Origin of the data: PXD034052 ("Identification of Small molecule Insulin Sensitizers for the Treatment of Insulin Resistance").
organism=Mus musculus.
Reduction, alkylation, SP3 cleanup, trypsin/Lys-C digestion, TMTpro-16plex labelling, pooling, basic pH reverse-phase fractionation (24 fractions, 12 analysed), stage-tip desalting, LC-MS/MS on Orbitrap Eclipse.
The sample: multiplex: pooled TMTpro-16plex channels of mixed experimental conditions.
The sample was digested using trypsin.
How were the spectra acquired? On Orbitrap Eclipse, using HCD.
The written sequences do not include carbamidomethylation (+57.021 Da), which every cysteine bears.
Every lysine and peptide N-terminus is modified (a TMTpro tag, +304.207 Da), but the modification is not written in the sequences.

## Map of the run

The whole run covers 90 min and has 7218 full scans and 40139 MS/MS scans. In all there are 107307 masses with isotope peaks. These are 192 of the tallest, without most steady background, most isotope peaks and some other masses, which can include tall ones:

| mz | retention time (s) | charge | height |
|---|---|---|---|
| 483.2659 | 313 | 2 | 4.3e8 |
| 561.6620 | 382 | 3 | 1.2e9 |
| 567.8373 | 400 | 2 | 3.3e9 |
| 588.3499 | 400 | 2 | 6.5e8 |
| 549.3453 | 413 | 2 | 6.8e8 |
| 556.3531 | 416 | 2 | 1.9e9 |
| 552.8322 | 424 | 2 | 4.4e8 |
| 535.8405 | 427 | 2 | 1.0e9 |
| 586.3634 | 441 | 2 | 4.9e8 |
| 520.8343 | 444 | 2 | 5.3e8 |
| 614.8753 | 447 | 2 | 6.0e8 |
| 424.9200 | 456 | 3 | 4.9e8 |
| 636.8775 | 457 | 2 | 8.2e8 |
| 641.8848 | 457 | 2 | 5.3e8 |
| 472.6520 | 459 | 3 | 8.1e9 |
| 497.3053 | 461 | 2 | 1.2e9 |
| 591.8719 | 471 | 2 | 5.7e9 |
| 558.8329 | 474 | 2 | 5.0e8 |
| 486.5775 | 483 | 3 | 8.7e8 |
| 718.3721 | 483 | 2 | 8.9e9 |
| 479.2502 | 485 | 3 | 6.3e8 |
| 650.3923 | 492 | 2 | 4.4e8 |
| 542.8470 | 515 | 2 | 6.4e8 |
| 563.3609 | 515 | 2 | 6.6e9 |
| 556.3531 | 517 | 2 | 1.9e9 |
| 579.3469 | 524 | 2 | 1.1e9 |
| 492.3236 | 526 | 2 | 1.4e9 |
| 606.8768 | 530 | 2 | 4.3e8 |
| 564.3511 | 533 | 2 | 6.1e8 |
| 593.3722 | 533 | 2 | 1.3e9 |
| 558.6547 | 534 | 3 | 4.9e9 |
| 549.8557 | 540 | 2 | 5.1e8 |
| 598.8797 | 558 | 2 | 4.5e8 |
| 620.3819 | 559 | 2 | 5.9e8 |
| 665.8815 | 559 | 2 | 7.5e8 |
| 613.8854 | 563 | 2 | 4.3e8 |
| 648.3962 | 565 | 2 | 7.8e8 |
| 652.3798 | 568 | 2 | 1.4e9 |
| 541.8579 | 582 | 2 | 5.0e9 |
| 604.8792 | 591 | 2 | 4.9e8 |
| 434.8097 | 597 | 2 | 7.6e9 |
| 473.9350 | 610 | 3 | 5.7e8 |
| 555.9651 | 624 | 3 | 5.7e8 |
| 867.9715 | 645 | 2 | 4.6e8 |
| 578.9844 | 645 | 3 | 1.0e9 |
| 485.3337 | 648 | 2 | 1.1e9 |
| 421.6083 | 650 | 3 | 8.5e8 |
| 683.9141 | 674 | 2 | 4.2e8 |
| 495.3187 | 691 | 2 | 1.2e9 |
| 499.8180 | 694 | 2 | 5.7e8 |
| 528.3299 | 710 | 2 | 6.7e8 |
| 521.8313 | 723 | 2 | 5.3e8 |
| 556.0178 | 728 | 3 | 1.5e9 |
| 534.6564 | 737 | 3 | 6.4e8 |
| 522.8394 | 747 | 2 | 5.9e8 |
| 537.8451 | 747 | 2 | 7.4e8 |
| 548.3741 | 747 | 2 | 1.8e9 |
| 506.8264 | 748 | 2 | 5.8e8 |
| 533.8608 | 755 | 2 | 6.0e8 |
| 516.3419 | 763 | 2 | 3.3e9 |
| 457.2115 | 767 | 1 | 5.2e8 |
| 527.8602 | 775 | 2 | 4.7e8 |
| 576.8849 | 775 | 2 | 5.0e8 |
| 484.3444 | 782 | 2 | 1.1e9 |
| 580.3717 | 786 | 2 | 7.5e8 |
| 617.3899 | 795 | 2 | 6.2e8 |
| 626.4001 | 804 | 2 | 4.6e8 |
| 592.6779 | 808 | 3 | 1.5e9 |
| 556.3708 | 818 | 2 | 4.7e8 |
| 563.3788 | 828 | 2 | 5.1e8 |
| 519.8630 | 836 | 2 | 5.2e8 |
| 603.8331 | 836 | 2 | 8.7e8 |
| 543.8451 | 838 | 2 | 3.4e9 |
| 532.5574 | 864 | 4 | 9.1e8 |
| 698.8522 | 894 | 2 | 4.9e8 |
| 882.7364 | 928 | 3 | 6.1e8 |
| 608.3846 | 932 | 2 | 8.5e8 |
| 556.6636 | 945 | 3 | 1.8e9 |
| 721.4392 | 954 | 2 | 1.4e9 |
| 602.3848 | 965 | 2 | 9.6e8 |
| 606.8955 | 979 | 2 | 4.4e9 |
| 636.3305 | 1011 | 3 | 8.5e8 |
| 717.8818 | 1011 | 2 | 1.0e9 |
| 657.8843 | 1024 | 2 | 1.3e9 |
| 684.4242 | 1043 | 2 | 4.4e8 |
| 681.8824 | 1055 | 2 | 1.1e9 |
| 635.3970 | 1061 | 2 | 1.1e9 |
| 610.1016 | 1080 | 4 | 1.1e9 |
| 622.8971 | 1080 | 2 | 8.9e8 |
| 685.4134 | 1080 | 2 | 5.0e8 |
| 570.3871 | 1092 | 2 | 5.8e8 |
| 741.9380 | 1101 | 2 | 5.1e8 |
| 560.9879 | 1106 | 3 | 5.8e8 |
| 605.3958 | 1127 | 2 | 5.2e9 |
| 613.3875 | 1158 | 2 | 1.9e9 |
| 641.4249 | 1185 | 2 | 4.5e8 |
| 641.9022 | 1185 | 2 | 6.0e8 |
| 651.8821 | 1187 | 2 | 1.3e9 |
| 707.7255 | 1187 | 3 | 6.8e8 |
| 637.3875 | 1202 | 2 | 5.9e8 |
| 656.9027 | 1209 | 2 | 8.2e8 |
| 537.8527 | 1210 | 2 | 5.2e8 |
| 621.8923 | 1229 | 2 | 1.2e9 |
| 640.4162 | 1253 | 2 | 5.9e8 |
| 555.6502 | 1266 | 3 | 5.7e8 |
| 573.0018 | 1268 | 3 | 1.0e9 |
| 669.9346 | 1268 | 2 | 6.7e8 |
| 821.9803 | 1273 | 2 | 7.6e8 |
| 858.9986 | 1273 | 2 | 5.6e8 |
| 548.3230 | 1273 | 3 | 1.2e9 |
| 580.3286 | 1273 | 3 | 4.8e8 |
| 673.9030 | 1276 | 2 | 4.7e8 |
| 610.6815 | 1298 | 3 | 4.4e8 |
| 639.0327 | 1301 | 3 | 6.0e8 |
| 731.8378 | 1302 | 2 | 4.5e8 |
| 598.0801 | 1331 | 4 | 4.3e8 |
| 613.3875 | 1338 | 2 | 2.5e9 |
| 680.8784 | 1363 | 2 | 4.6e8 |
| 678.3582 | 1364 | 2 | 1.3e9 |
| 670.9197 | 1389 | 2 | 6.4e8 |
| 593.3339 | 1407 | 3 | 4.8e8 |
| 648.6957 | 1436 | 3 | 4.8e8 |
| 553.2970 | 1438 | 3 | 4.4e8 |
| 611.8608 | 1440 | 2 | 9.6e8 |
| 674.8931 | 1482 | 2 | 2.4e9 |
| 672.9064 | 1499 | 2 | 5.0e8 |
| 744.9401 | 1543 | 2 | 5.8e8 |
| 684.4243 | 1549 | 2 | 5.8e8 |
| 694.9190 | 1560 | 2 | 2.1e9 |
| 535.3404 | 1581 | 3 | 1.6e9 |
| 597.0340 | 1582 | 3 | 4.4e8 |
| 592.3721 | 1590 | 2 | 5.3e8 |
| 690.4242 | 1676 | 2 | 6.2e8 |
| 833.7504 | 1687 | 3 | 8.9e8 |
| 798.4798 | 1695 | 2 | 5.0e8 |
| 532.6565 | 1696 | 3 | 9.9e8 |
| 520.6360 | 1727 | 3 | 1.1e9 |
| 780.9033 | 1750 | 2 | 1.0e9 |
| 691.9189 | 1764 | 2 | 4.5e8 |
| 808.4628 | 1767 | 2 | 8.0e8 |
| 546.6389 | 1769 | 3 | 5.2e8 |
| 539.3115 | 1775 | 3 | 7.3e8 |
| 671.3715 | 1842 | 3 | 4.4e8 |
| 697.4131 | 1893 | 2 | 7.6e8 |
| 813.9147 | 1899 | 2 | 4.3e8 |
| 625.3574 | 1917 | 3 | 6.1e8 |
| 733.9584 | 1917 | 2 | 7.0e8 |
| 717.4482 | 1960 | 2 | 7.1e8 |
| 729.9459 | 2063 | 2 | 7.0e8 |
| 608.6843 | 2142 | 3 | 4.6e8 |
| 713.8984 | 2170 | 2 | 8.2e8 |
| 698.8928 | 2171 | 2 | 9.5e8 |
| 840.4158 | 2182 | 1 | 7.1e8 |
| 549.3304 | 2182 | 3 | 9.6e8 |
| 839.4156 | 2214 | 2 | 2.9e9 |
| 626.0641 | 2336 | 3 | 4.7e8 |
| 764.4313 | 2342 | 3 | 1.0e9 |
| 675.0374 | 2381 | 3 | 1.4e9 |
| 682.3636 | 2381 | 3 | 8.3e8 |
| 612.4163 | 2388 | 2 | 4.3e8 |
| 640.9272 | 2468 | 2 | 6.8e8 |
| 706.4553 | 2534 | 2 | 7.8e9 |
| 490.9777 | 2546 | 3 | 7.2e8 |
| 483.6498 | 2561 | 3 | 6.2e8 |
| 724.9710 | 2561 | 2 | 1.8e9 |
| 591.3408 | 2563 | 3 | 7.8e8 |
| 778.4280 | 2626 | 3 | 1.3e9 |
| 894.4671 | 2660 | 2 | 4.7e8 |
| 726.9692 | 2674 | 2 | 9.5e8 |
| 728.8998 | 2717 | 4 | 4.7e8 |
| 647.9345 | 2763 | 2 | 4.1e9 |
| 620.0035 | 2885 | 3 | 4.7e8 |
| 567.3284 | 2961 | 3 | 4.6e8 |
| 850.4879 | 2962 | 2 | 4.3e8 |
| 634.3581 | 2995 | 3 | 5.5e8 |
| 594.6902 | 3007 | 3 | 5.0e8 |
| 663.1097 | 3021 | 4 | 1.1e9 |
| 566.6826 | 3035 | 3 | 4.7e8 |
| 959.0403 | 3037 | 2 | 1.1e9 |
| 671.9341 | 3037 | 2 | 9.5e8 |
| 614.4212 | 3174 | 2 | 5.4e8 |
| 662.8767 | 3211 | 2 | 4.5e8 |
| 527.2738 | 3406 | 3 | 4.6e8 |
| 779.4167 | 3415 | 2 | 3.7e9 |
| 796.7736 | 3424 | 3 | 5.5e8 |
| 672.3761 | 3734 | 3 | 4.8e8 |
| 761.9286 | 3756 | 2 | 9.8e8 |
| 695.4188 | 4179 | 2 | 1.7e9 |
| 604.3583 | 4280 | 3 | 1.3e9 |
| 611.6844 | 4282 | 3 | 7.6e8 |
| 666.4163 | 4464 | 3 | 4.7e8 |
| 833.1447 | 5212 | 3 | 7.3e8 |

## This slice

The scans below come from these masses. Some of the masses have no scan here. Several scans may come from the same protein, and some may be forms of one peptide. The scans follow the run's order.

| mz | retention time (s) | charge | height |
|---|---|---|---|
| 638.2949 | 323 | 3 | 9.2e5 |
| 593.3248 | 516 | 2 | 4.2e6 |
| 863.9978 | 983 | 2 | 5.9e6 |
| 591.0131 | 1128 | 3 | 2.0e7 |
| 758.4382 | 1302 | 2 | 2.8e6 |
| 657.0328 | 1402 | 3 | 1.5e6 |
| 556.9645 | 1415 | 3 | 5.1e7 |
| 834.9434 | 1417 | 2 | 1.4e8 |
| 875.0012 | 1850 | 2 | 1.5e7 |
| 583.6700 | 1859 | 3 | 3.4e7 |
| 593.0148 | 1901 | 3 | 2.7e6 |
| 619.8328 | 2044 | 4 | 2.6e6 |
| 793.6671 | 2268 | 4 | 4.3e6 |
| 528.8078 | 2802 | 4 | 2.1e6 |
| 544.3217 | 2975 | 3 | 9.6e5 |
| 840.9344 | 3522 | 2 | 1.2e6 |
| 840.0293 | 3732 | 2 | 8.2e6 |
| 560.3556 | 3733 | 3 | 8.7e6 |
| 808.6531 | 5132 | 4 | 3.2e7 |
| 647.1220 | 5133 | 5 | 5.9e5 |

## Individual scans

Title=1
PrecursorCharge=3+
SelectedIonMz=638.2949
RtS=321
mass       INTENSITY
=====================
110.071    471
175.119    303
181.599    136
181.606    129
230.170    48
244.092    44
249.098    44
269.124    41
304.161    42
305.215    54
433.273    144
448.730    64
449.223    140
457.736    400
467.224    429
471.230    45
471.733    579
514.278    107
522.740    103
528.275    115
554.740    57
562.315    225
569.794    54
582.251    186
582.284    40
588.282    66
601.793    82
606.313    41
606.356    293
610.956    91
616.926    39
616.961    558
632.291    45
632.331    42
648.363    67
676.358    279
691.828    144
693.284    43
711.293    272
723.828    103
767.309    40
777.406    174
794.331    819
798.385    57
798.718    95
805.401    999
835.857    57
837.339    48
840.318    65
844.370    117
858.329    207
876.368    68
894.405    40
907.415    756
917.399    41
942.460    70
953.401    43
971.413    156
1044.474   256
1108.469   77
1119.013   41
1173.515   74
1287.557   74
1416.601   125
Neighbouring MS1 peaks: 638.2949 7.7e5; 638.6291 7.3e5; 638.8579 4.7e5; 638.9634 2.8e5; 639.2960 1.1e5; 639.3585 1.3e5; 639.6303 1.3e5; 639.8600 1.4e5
Best hit: QENEHLM[Oxidation]EDYER
Confidence: 99%
Other possibilities: n/a
From: Alpha-actinin-4 (Actn4, P57780)
Ion assignments: b4 (805.401); y6-CH4SO (794.331); y7-CH4SO (907.415); b5²⁺ (471.733); prec-CH4SO³⁺ (616.961); immonium H (110.071); y3 (467.224); y1 (175.119); b3 (676.358); y5 (711.293); y8-CH4SO (1044.474); b2 (562.315); y6 (858.329); y4 (582.251); a4 (777.406); y7 (971.413); b1 (433.273); y11-CH4SO (1416.601); b6²⁺ (528.275); b9²⁺ (723.828); y8-CH4SO²⁺ (522.740); b7²⁺ (601.793); y8 (1108.469); y10-CH4SO (1287.557); y9-CH4SO (1173.515); b5 (942.460); a3 (648.363); y6-H2O (840.318); y8²⁺ (554.740); tag ion (305.215); prec-H2O³⁺ (632.291); EN internal (244.092); y5-H2O (693.284); y7-H2O (953.401); y2 (304.161)

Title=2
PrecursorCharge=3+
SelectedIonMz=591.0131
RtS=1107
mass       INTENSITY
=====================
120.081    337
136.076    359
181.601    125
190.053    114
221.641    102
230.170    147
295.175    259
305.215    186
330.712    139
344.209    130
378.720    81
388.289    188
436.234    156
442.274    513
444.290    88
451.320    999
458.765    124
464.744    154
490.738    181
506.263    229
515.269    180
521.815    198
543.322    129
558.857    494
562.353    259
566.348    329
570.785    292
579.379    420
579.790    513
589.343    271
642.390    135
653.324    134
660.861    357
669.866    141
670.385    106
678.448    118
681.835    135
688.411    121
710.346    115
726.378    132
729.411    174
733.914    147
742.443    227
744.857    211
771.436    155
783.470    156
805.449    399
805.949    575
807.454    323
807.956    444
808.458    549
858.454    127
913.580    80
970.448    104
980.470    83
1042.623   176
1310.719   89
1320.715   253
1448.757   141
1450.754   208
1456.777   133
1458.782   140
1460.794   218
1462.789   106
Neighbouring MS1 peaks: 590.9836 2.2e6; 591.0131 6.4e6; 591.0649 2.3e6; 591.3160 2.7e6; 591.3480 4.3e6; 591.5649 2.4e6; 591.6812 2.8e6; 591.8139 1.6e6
Best hit: RPELIEYDK
Confidence: 99%
Other possibilities: n/a
From: Alpha-actinin-4 (Actn4, P57780)
Ion assignments: y1 (451.320); immonium Y (136.076); b8²⁺ (660.861); y2 (566.348); b8 (1320.715); b6²⁺ (521.815); tag ion (305.215); b6 (1042.623); y3 (729.411); b4-NH3 (783.470); b3²⁺ (344.209); y4 (858.454); b3-NH3 (670.385); y8 (1310.719); b5 (913.580)

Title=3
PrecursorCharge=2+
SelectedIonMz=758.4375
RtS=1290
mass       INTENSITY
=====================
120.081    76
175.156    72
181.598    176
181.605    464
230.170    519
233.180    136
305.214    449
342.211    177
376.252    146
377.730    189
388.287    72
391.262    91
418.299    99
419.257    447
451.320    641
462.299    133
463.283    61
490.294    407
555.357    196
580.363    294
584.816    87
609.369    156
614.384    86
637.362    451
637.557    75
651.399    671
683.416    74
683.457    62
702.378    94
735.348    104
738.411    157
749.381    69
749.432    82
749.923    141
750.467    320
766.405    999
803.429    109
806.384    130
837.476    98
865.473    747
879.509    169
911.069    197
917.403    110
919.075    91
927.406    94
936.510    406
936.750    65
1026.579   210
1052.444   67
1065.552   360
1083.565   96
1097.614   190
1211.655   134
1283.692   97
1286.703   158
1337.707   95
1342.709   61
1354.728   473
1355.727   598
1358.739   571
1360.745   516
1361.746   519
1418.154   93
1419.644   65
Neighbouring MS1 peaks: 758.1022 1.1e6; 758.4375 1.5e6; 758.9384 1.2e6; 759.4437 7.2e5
Best hit: NAFEVAEK
Confidence: 99%
Other possibilities: n/a
From: Alpha-actinin-4 (Actn4, P57780)
Ion assignments: b4 (766.405); b5 (865.473); y3 (651.399); y1 (451.320); b3 (637.362); tag ion (305.214); b1 (419.257); b2 (490.294); b6 (936.510); b7 (1065.552); y4 (750.467); y2 (580.363); y6 (1026.579); y7 (1097.614); y5 (879.509); a4 (738.411); a3 (609.369); prec-NH3²⁺ (749.923); a2 (462.299); a5 (837.476); a1 (391.262); prec-H2O²⁺ (749.432); immonium F (120.081); b4-NH3 (749.381)

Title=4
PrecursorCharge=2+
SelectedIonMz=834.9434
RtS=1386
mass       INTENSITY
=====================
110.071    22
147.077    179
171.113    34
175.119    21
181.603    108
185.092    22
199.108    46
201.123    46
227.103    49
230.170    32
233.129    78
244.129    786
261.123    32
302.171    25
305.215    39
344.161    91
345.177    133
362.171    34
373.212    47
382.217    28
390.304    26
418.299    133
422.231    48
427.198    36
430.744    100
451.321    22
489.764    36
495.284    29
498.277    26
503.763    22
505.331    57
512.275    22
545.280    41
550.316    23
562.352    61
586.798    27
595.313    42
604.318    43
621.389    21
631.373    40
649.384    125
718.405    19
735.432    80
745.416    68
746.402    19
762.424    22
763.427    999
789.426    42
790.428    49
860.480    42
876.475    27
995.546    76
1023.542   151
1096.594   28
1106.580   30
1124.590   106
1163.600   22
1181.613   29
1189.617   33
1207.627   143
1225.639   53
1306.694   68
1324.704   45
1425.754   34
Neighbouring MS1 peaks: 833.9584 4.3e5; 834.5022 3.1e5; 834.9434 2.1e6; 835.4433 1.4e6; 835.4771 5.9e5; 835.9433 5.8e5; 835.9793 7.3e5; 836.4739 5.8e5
Best hit: LSGSNPYTTVTPQ
Confidence: 99%
Other possibilities: n/a
From: Alpha-actinin-4 (Actn4, P57780)
Ion assignments: b5 (763.427); y2 (244.129); y1 (147.077); b7 (1023.542); b9-H2O (1207.627); b1 (418.299); y3 (345.177); b4 (649.384); b8 (1124.590); PYT-H2O internal (344.161); a5 (735.432); PY-CO internal (233.129); a7 (995.546); b10-H2O (1306.694); b5-H2O (745.416); b3 (562.352); b2 (505.331); b9 (1225.639); y2-NH3 (227.103); TV internal (201.123); TP internal (199.108); b10 (1324.704); b6 (860.480); b4-H2O (631.373); tag ion (305.215); b11 (1425.754); PYT internal (362.171); TP-CO internal (171.113); PY internal (261.123); b8-H2O (1106.580); a8 (1096.594); a1 (390.304); TTV internal (302.171); a4 (621.389); b5-NH3 (746.402)

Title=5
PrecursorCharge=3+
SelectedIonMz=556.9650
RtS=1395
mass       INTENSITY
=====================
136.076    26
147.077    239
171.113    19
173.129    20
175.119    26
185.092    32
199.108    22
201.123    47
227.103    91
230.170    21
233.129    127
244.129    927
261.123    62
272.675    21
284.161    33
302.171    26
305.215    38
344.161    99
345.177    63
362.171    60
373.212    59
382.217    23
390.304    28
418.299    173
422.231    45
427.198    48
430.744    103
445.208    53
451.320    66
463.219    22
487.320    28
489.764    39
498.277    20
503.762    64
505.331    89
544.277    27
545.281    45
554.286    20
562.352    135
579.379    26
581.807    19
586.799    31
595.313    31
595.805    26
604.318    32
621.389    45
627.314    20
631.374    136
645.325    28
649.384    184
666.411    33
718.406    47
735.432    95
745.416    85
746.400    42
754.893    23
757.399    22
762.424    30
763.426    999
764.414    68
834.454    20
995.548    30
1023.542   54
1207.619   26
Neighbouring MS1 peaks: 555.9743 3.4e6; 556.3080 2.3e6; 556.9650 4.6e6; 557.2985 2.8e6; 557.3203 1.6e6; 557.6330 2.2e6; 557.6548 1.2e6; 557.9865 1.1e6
Same neutral mass as scan 4, at another charge and at about the same time. The peaks in common include that scan's b2, b3, b4, b5, b7, y1, y2 and y3.
Best hit: LSGSNPYTTVTPQ
Confidence: 99%
Other possibilities: n/a
From: Alpha-actinin-4 (Actn4, P57780)
Ion assignments: b5 (763.426); y2 (244.129); y1 (147.077); b4 (649.384); b1 (418.299); b4-H2O (631.374); b3 (562.352); PY-CO internal (233.129); PYT-H2O internal (344.161); a5 (735.432); y2-NH3 (227.103); b2 (505.331); b5-H2O (745.416); y3 (345.177); PY internal (261.123); PYT internal (362.171); b7 (1023.542); TV internal (201.123); a4 (621.389); b5-NH3 (746.400); tag ion (305.215); TTV-H2O internal (284.161); a7 (995.548); a1 (390.304); b2-H2O (487.320); TTV internal (302.171); immonium Y (136.076); b9-H2O (1207.619); TP internal (199.108); PYTT internal (463.219); TV-CO internal (173.129); TP-CO internal (171.113)

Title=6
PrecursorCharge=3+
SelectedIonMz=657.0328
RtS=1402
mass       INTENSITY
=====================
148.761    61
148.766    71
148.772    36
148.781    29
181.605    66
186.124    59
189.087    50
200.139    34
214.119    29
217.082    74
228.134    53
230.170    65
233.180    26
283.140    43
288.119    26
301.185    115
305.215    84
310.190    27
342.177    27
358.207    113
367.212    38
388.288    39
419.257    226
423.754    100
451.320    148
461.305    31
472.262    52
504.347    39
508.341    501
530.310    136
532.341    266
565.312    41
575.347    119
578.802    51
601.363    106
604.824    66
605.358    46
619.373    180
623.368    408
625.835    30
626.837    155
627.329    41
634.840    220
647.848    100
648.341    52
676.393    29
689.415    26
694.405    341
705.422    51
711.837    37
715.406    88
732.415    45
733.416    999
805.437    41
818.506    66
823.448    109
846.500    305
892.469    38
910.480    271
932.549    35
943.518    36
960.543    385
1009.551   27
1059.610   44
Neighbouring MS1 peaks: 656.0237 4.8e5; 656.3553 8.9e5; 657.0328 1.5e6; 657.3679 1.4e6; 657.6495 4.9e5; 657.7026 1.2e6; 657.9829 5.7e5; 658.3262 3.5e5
Best hit: NLSNINVSEADGK
Confidence: 99%
Other possibilities: n/a
From: Condensin complex subunit 2 (Ncaph, Q8C156)
Ion assignments: b4 (733.416); y2 (508.341); y3 (623.368); b6 (960.543); y4 (694.405); b5 (846.500); y6 (910.480); b2 (532.341); b1 (419.257); b3 (619.373); y1 (451.320); y5 (823.448); b3-H2O (601.363); b4-H2O (715.406); tag ion (305.215); SE internal (217.082); a5 (818.506); NV-CO internal (186.124); NI internal (228.134); a4 (705.422); SE-CO internal (189.087); y3-H2O (605.358); b7 (1059.610); y5-H2O (805.437); a2 (504.347); y6-H2O (892.469); b6-NH3 (943.518); a6 (932.549); NI-CO internal (200.139); NV internal (214.119); y4-H2O (676.393); y7 (1009.551); NIN internal (342.177); SEA internal (288.119)

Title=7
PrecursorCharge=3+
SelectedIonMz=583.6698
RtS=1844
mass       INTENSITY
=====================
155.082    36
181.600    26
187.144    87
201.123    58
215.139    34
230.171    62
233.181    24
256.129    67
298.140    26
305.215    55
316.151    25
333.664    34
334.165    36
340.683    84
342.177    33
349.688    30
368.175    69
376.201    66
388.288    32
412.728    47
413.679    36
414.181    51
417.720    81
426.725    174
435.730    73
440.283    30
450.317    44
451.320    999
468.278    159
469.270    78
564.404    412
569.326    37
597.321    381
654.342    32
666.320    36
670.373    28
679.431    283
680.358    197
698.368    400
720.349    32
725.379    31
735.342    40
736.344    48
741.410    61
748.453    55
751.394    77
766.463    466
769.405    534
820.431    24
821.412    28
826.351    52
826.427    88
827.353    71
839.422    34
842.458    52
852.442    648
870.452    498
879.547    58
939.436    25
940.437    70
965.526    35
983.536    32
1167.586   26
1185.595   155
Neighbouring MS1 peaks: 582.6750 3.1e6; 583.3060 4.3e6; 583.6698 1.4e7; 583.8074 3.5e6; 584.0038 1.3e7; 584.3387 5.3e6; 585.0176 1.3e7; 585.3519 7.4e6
Best hit: YETATLSDIK
Confidence: 99%
Other possibilities: n/a
From: Alpha-actinin-4 (Actn4, P57780)
Ion assignments: y1 (451.320); b5-H2O (852.442); b4 (769.405); b5 (870.452); y4 (766.463); y2 (564.404); b3 (698.368); b2 (597.321); y3 (679.431); b3-H2O (680.358); b1 (468.278); b8 (1185.595); TL-CO internal (187.144); b4-H2O (751.394); a4 (741.410); y5 (879.547); LS internal (201.123); y4-H2O (748.453); tag ion (305.215); a5 (842.458); a2 (569.326); b6-H2O (965.526); TL internal (215.139); b6 (983.536); a3 (670.373); LSD-H2O internal (298.140); b8-H2O (1167.586); LSD internal (316.151)

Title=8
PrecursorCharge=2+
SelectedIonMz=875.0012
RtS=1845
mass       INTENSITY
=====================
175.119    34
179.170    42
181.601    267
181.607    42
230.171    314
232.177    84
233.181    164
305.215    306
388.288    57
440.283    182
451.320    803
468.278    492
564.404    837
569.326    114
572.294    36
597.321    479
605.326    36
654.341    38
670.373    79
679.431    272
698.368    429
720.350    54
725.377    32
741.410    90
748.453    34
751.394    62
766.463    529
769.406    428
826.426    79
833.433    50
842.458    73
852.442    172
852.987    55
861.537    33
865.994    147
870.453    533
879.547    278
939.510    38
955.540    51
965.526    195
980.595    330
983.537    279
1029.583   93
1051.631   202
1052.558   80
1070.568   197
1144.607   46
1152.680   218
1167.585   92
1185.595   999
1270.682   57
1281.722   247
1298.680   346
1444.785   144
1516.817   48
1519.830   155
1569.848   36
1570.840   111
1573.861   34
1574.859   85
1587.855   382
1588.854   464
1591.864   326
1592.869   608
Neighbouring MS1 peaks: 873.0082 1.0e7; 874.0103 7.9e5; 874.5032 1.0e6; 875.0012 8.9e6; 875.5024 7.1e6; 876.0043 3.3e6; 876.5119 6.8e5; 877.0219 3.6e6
Same neutral mass as scan 7, at another charge and at about the same time. The peaks in common include that scan's b5, b6, b8, y1, y2, y3, y4 and y5.
Best hit: YETATLSDIK
Confidence: 99%
Other possibilities: n/a
From: Alpha-actinin-4 (Actn4, P57780)
Ion assignments: b8 (1185.595); y2 (564.404); y1 (451.320); b5 (870.453); y4 (766.463); b1 (468.278); b2 (597.321); b3 (698.368); b4 (769.406); b9 (1298.680); y6 (980.595); tag ion (305.215); b6 (983.537); y5 (879.547); y3 (679.431); y9 (1281.722); y8 (1152.680); y7 (1051.631); b7 (1070.568); b6-H2O (965.526); b5-H2O (852.442); prec-H2O²⁺ (865.994); a2 (569.326); b8-H2O (1167.585); a4 (741.410); b7-H2O (1052.558); a3 (670.373); a5 (842.458); b4-H2O (751.394); a9 (1270.682); a6 (955.540); y4-H2O (748.453); y5-H2O (861.537)

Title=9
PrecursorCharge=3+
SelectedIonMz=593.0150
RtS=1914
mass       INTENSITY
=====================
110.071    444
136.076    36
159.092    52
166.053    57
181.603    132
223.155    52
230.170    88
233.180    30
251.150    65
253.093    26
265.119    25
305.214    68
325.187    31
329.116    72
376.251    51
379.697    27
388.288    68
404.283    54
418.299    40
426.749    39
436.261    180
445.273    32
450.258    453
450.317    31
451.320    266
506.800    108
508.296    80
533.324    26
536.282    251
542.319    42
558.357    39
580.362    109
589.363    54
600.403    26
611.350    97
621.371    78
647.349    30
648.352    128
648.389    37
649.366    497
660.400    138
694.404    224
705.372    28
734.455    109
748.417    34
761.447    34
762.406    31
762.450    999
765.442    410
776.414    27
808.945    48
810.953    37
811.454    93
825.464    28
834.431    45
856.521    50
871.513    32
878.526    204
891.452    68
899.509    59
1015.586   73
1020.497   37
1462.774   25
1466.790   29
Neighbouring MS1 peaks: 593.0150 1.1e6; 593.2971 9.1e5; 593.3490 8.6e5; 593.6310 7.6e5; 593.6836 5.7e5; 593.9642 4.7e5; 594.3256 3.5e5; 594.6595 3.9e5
Best hit: ACLLHLANEK
Confidence: 99%
Other possibilities: n/a
From: Condensin complex subunit 2 (Ncaph, Q8C156)
Ion assignments: b4 (762.450); b3 (649.366); b5²⁺ (450.258); immonium H (110.071); y4 (765.442); y1 (451.320); b2 (536.282); y3 (694.404); y5 (878.526); y2 (580.362); a4 (734.455); b6²⁺ (506.800); y6²⁺ (508.296); y6 (1015.586); tag ion (305.214); LH internal (251.150); b5 (899.509); LH-CO internal (223.155); b1 (376.251); b7²⁺ (542.319); y4-NH3 (748.417); a5 (871.513)

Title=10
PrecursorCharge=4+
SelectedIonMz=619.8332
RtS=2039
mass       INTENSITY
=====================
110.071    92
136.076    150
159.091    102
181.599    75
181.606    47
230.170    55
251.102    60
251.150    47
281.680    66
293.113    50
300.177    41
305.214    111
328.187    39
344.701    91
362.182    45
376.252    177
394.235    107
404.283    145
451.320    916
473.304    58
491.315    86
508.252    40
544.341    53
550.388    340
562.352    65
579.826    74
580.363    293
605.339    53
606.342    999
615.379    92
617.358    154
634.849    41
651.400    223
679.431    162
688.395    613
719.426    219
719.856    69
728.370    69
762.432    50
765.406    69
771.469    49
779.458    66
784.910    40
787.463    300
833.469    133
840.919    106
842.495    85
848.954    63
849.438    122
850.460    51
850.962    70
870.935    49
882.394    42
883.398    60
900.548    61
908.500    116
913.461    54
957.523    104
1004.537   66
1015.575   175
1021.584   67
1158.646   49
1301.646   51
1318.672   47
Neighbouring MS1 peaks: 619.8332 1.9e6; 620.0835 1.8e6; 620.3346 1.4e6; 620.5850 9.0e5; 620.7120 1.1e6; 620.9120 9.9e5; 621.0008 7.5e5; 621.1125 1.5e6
Best hit: VSDINNGWQHLEQAEK
Confidence: 99%
Other possibilities: n/a
From: Alpha-actinin-4 (Actn4, P57780)
Ion assignments: b3 (606.342); y1 (451.320); y2 (580.363); y3 (651.400); b4 (719.426); b1 (404.283); b5 (833.469); b12²⁺ (849.438); y5 (908.500); tag ion (305.214); b12-NH3²⁺ (840.919); immonium W (159.091); immonium H (110.071); b2 (491.315); y7²⁺ (579.826); b10²⁺ (728.370); y10²⁺ (765.406); b10-NH3²⁺ (719.856); y6 (1021.584); y2-H2O²⁺ (281.680); y4 (779.458); b7 (1004.537); y2-H2O (562.352); b2-H2O (473.304); b13²⁺ (913.461); b9-NH3 (1301.646); y4-NH3 (762.432); y7 (1158.646); y12-NH3²⁺ (870.935); HL internal (251.150); b9 (1318.672); y8-H2O²⁺ (634.849); QHLE internal (508.252); b11²⁺ (784.910)

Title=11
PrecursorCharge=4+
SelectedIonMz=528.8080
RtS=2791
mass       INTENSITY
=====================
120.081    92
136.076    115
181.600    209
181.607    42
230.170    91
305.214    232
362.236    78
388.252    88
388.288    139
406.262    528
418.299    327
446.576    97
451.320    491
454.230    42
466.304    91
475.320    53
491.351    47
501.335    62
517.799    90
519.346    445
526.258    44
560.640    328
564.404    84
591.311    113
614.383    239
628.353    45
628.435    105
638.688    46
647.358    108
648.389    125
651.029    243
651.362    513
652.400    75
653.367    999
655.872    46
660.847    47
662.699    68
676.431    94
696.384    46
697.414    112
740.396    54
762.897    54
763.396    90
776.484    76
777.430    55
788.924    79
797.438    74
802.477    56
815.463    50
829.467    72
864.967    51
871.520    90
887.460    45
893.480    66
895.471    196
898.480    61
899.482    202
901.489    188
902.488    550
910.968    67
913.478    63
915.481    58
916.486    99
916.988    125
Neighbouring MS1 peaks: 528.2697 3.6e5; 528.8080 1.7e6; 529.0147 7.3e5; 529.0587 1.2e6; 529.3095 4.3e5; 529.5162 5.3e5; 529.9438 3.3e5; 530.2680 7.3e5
Best hit: TIPWLEDRVPQK and a sodium ion in place of a proton (+21.982 Da), position not fixed by the fragments
Confidence: 90%
Other possibilities: n/a
From: Alpha-actinin-4 (Actn4, P57780)
Ion assignments: b1 (406.262); y1 (451.320); b2 (519.346); tag ion (305.214); y8-NH3²⁺ (647.358); y3 (676.431); y5²⁺ (466.304); y4²⁺ (388.252); y10-NH3²⁺ (788.924); y10²⁺ (797.438); b2-H2O (501.335); b4 (802.477); y9-NH3²⁺ (740.396); a2 (491.351); b8-NH3²⁺ (660.847); y8²⁺ (655.872)

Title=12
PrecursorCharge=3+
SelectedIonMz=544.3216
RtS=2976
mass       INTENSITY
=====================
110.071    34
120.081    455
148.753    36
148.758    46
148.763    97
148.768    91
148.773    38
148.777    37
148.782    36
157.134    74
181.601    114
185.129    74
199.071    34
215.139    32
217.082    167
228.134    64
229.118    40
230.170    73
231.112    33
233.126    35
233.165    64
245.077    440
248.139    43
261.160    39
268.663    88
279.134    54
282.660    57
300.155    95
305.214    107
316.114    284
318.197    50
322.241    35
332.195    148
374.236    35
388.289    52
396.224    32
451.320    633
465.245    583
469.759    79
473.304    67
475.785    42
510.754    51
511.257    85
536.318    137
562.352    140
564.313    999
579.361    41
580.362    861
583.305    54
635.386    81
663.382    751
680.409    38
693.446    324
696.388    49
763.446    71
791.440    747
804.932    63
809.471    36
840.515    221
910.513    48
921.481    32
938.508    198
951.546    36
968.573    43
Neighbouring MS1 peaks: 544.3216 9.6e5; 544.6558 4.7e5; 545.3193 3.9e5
Best hit: CVVQFLEK
Confidence: 99%
Other possibilities: n/a
From: Serine/threonine-protein phosphatase 2A 56 kDa regulatory subunit (Ppp2r5d, Q7TNL5) (or a close relative)
Ion assignments: b2 (564.313); y2 (580.362); b3 (663.382); b4 (791.440); y1 (451.320); b1 (465.245); immonium F (120.081); y3 (693.446); y4 (840.515); b5 (938.508); y2-H2O (562.352); a2 (536.318); tag ion (305.214); a3 (635.386); a4 (763.446); FL-CO internal (233.165); VQ internal (228.134); a5 (910.513); y5 (968.573); y5-H2O²⁺ (475.785); FL internal (261.160); y5-NH3 (951.546); b5-NH3 (921.481)

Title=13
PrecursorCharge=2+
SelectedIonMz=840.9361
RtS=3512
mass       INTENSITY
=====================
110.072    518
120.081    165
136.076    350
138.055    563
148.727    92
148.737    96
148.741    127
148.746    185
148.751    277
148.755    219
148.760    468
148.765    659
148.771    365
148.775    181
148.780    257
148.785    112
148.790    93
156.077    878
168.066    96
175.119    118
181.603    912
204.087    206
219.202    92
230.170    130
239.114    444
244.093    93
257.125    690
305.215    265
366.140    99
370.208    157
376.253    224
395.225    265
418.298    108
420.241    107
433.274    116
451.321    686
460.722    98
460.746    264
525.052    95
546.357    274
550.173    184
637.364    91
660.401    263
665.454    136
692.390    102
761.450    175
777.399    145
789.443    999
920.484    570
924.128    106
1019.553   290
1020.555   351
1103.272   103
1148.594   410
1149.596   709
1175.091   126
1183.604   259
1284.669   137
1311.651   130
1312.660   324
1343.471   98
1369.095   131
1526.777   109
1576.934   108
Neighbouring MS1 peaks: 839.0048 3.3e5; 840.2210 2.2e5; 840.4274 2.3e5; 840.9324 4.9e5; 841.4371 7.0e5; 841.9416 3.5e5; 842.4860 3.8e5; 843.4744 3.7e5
Best hit: AGLNEMVEYITH
Confidence: 99%
Other possibilities: n/a
From: Serine/threonine-protein phosphatase 2A 56 kDa regulatory subunit (Ppp2r5d, Q7TNL5)
Ion assignments: b5 (789.443); y1 (156.077); y2 (257.125); b6 (920.484); immonium H (110.072); y2-H2O (239.114); b8 (1148.594); b7 M+1 (1020.555); immonium Y (136.076); b7 (1019.553); b3 (546.357); tag ion (305.215); b4 (660.401); b1 (376.253); a5 (761.450); y3 (370.208); b9 (1311.651); b2 (433.274)

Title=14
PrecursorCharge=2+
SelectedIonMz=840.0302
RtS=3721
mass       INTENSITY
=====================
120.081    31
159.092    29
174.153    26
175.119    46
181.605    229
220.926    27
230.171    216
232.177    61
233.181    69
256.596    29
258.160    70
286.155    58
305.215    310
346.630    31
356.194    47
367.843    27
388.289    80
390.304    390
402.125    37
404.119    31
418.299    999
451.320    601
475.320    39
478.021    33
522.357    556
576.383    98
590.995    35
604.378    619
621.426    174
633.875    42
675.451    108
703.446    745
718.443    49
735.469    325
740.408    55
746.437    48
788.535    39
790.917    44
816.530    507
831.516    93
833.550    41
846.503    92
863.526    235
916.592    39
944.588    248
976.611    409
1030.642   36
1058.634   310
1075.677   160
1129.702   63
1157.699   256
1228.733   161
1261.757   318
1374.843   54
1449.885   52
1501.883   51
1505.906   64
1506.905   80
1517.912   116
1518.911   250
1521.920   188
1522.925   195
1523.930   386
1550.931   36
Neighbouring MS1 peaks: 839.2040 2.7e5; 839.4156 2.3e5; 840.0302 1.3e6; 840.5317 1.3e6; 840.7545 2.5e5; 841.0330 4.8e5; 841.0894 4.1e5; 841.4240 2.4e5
Best hit: IWVLQNVAK
Confidence: 99%
Other possibilities: n/a
From: Protein prenyltransferase alpha subunit repeat containing 1 (Ptar1, A0A494B9V8)
Ion assignments: b1 (418.299); b3 (703.446); b2 (604.378); y1 (451.320); y2 (522.357); b4 (816.530); y6 (976.611); a1 (390.304); y4 (735.469); y8 (1261.757); tag ion (305.215); b6 (1058.634); b7 (1157.699); b5 (944.588); y5 (863.526); y3 (621.426); b8 (1228.733); y7 (1075.677); a3 (675.451); a2 (576.383); prec-NH3²⁺ (831.516); y5-NH3 (846.503); WV-CO internal (258.160); a7 (1129.702); WV internal (286.155); y4-NH3 (718.443); LQN internal (356.194); a4 (788.535); a5 (916.592); a6 (1030.642); immonium W (159.092)

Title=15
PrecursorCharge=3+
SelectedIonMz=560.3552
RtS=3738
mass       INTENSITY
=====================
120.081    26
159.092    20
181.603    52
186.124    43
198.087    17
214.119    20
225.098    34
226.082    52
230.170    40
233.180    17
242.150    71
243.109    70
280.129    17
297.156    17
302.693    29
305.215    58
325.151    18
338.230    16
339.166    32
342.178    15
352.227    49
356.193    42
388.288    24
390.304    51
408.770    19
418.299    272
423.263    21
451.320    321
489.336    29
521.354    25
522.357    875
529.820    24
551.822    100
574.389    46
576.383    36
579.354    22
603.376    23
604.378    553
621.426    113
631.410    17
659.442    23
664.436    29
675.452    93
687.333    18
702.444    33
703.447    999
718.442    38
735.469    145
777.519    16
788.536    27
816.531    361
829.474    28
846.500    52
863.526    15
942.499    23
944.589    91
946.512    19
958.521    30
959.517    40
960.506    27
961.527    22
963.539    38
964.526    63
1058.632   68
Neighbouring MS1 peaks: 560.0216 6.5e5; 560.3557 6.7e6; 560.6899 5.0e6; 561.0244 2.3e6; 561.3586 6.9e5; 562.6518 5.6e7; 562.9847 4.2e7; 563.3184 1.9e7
The same neutral mass as scan 14, in a different charge state and at about the same time. Recurring here: scan 14's b4, b5, b6, y1, y2, y3, y4 and y5.
Best hit: IWVLQNVAK
Confidence: 99%
Other possibilities: n/a
From: Protein prenyltransferase alpha subunit repeat containing 1 (Ptar1, A0A494B9V8)
Ion assignments: b3 (703.447); y2 (522.357); b2 (604.378); b4 (816.531); y1 (451.320); b1 (418.299); y4 (735.469); y3 (621.426); a3 (675.452); b5 (944.589); LQ internal (242.150); QN internal (243.109); b6 (1058.632); tag ion (305.215); y5-NH3 (846.500); a1 (390.304); NV-CO internal (186.124); LQN internal (356.193); y4-NH3 (718.442); a2 (576.383); a4 (788.536); NV internal (214.119); immonium W (159.092); QNV internal (342.178); y5 (863.526)

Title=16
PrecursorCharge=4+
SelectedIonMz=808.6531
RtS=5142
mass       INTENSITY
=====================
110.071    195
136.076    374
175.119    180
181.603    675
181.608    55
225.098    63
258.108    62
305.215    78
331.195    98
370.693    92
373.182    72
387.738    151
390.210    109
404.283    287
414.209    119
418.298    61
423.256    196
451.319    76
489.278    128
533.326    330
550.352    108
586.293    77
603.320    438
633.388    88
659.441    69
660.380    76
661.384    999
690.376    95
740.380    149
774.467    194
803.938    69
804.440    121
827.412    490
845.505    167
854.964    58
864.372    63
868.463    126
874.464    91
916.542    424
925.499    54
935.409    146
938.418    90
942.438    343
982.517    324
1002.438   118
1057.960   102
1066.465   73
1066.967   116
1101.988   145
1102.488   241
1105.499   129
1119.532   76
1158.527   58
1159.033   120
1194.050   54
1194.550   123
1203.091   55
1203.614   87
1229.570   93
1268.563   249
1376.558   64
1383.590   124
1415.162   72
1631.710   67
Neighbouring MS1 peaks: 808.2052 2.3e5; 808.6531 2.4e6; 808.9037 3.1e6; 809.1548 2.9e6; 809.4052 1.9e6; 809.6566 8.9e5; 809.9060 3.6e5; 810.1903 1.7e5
Best hit: VEQIAAIAQELNELDYYDSHNVNTR with a sodium ion in place of a proton (+21.982 Da) (unlocalised)
Confidence: 90%
Other possibilities: n/a
From: Alpha-actinin-4 (Actn4, P57780)
Ion assignments: b3 (661.384); y7 (827.412); y5 (603.320); b6 (916.542); immonium Y (136.076); y8 (942.438); b2 (533.326); b1 (404.283); y10 (1268.563); y18²⁺ M+1 (1102.488); immonium H (110.071); b4 (774.467); y1 (175.119); b5 (845.505); y6 (740.380); y18²⁺ (1101.988); y9 (1105.499); y4 (489.278); y11 (1383.590); y20²⁺ M+1 (1194.550); y19²⁺ M+1 (1159.033); y7²⁺ (414.209); y16²⁺ (1002.438); y17²⁺ M+1 (1066.967); y3 (390.210); y17-NH3²⁺ (1057.960); y21²⁺ (1229.570); y6²⁺ (370.693); a3 (633.388); tag ion (305.215); y5-NH3 (586.293); y17²⁺ (1066.465); y3-NH3 (373.182); SH internal (225.098); EQ internal (258.108); y19²⁺ (1158.527); y20²⁺ (1194.050)

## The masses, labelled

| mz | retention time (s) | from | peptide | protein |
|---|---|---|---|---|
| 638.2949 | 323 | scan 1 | QENEHLM[Oxidation]EDYER | Actn4 |
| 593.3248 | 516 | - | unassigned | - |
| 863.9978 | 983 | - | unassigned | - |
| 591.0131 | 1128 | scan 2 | RPELIEYDK | Actn4 |
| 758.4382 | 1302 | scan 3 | NAFEVAEK | Actn4 |
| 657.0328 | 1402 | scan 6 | NLSNINVSEADGK | Ncaph |
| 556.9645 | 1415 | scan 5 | LSGSNPYTTVTPQ | Actn4 |
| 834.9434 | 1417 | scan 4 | LSGSNPYTTVTPQ | Actn4 |
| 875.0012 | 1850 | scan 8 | YETATLSDIK | Actn4 |
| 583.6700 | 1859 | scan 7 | YETATLSDIK | Actn4 |
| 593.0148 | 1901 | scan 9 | ACLLHLANEK | Ncaph |
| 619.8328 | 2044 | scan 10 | VSDINNGWQHLEQAEK | Actn4 |
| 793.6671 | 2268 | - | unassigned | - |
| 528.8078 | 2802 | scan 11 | TIPWLEDRVPQK and a sodium ion in place of a proton (+21.982 Da), position not fixed by the fragments | Actn4 |
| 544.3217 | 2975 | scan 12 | CVVQFLEK | Ppp2r5d (or a close relative) |
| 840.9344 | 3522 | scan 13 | AGLNEMVEYITH | Ppp2r5d |
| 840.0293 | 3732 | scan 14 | IWVLQNVAK | Ptar1 |
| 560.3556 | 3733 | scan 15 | IWVLQNVAK | Ptar1 |
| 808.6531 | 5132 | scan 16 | VEQIAAIAQELNELDYYDSHNVNTR with a sodium ion in place of a proton (+21.982 Da); the site is not settled | Actn4 |
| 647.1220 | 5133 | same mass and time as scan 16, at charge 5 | VEQIAAIAQELNELDYYDSHNVNTR and a sodium ion in place of a proton (+21.982 Da), position not fixed by the fragments | Actn4 |

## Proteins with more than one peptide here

- Scans 1, 2, 3, 4, 5, 7, 8, 10, 11 and 16: 8 peptides of Alpha-actinin-4 (Actn4, P57780). These scans cover residues 207-215, 227-234, 290-301, 313-324, 381-396, 442-451, 471-495 and 606-618 of its 912 residues.
- Scans 6 and 9: 2 peptides of Condensin complex subunit 2 (Ncaph, Q8C156). These scans cover residues 220-232 and 703-712 of its 731 residues.
- Scans 12 and 13: 2 peptides of Serine/threonine-protein phosphatase 2A 56 kDa regulatory subunit (Ppp2r5d, Q7TNL5). These scans cover residues 140-151 and 339-346 of its 595 residues. 1 of the peptides could also come from a close relative.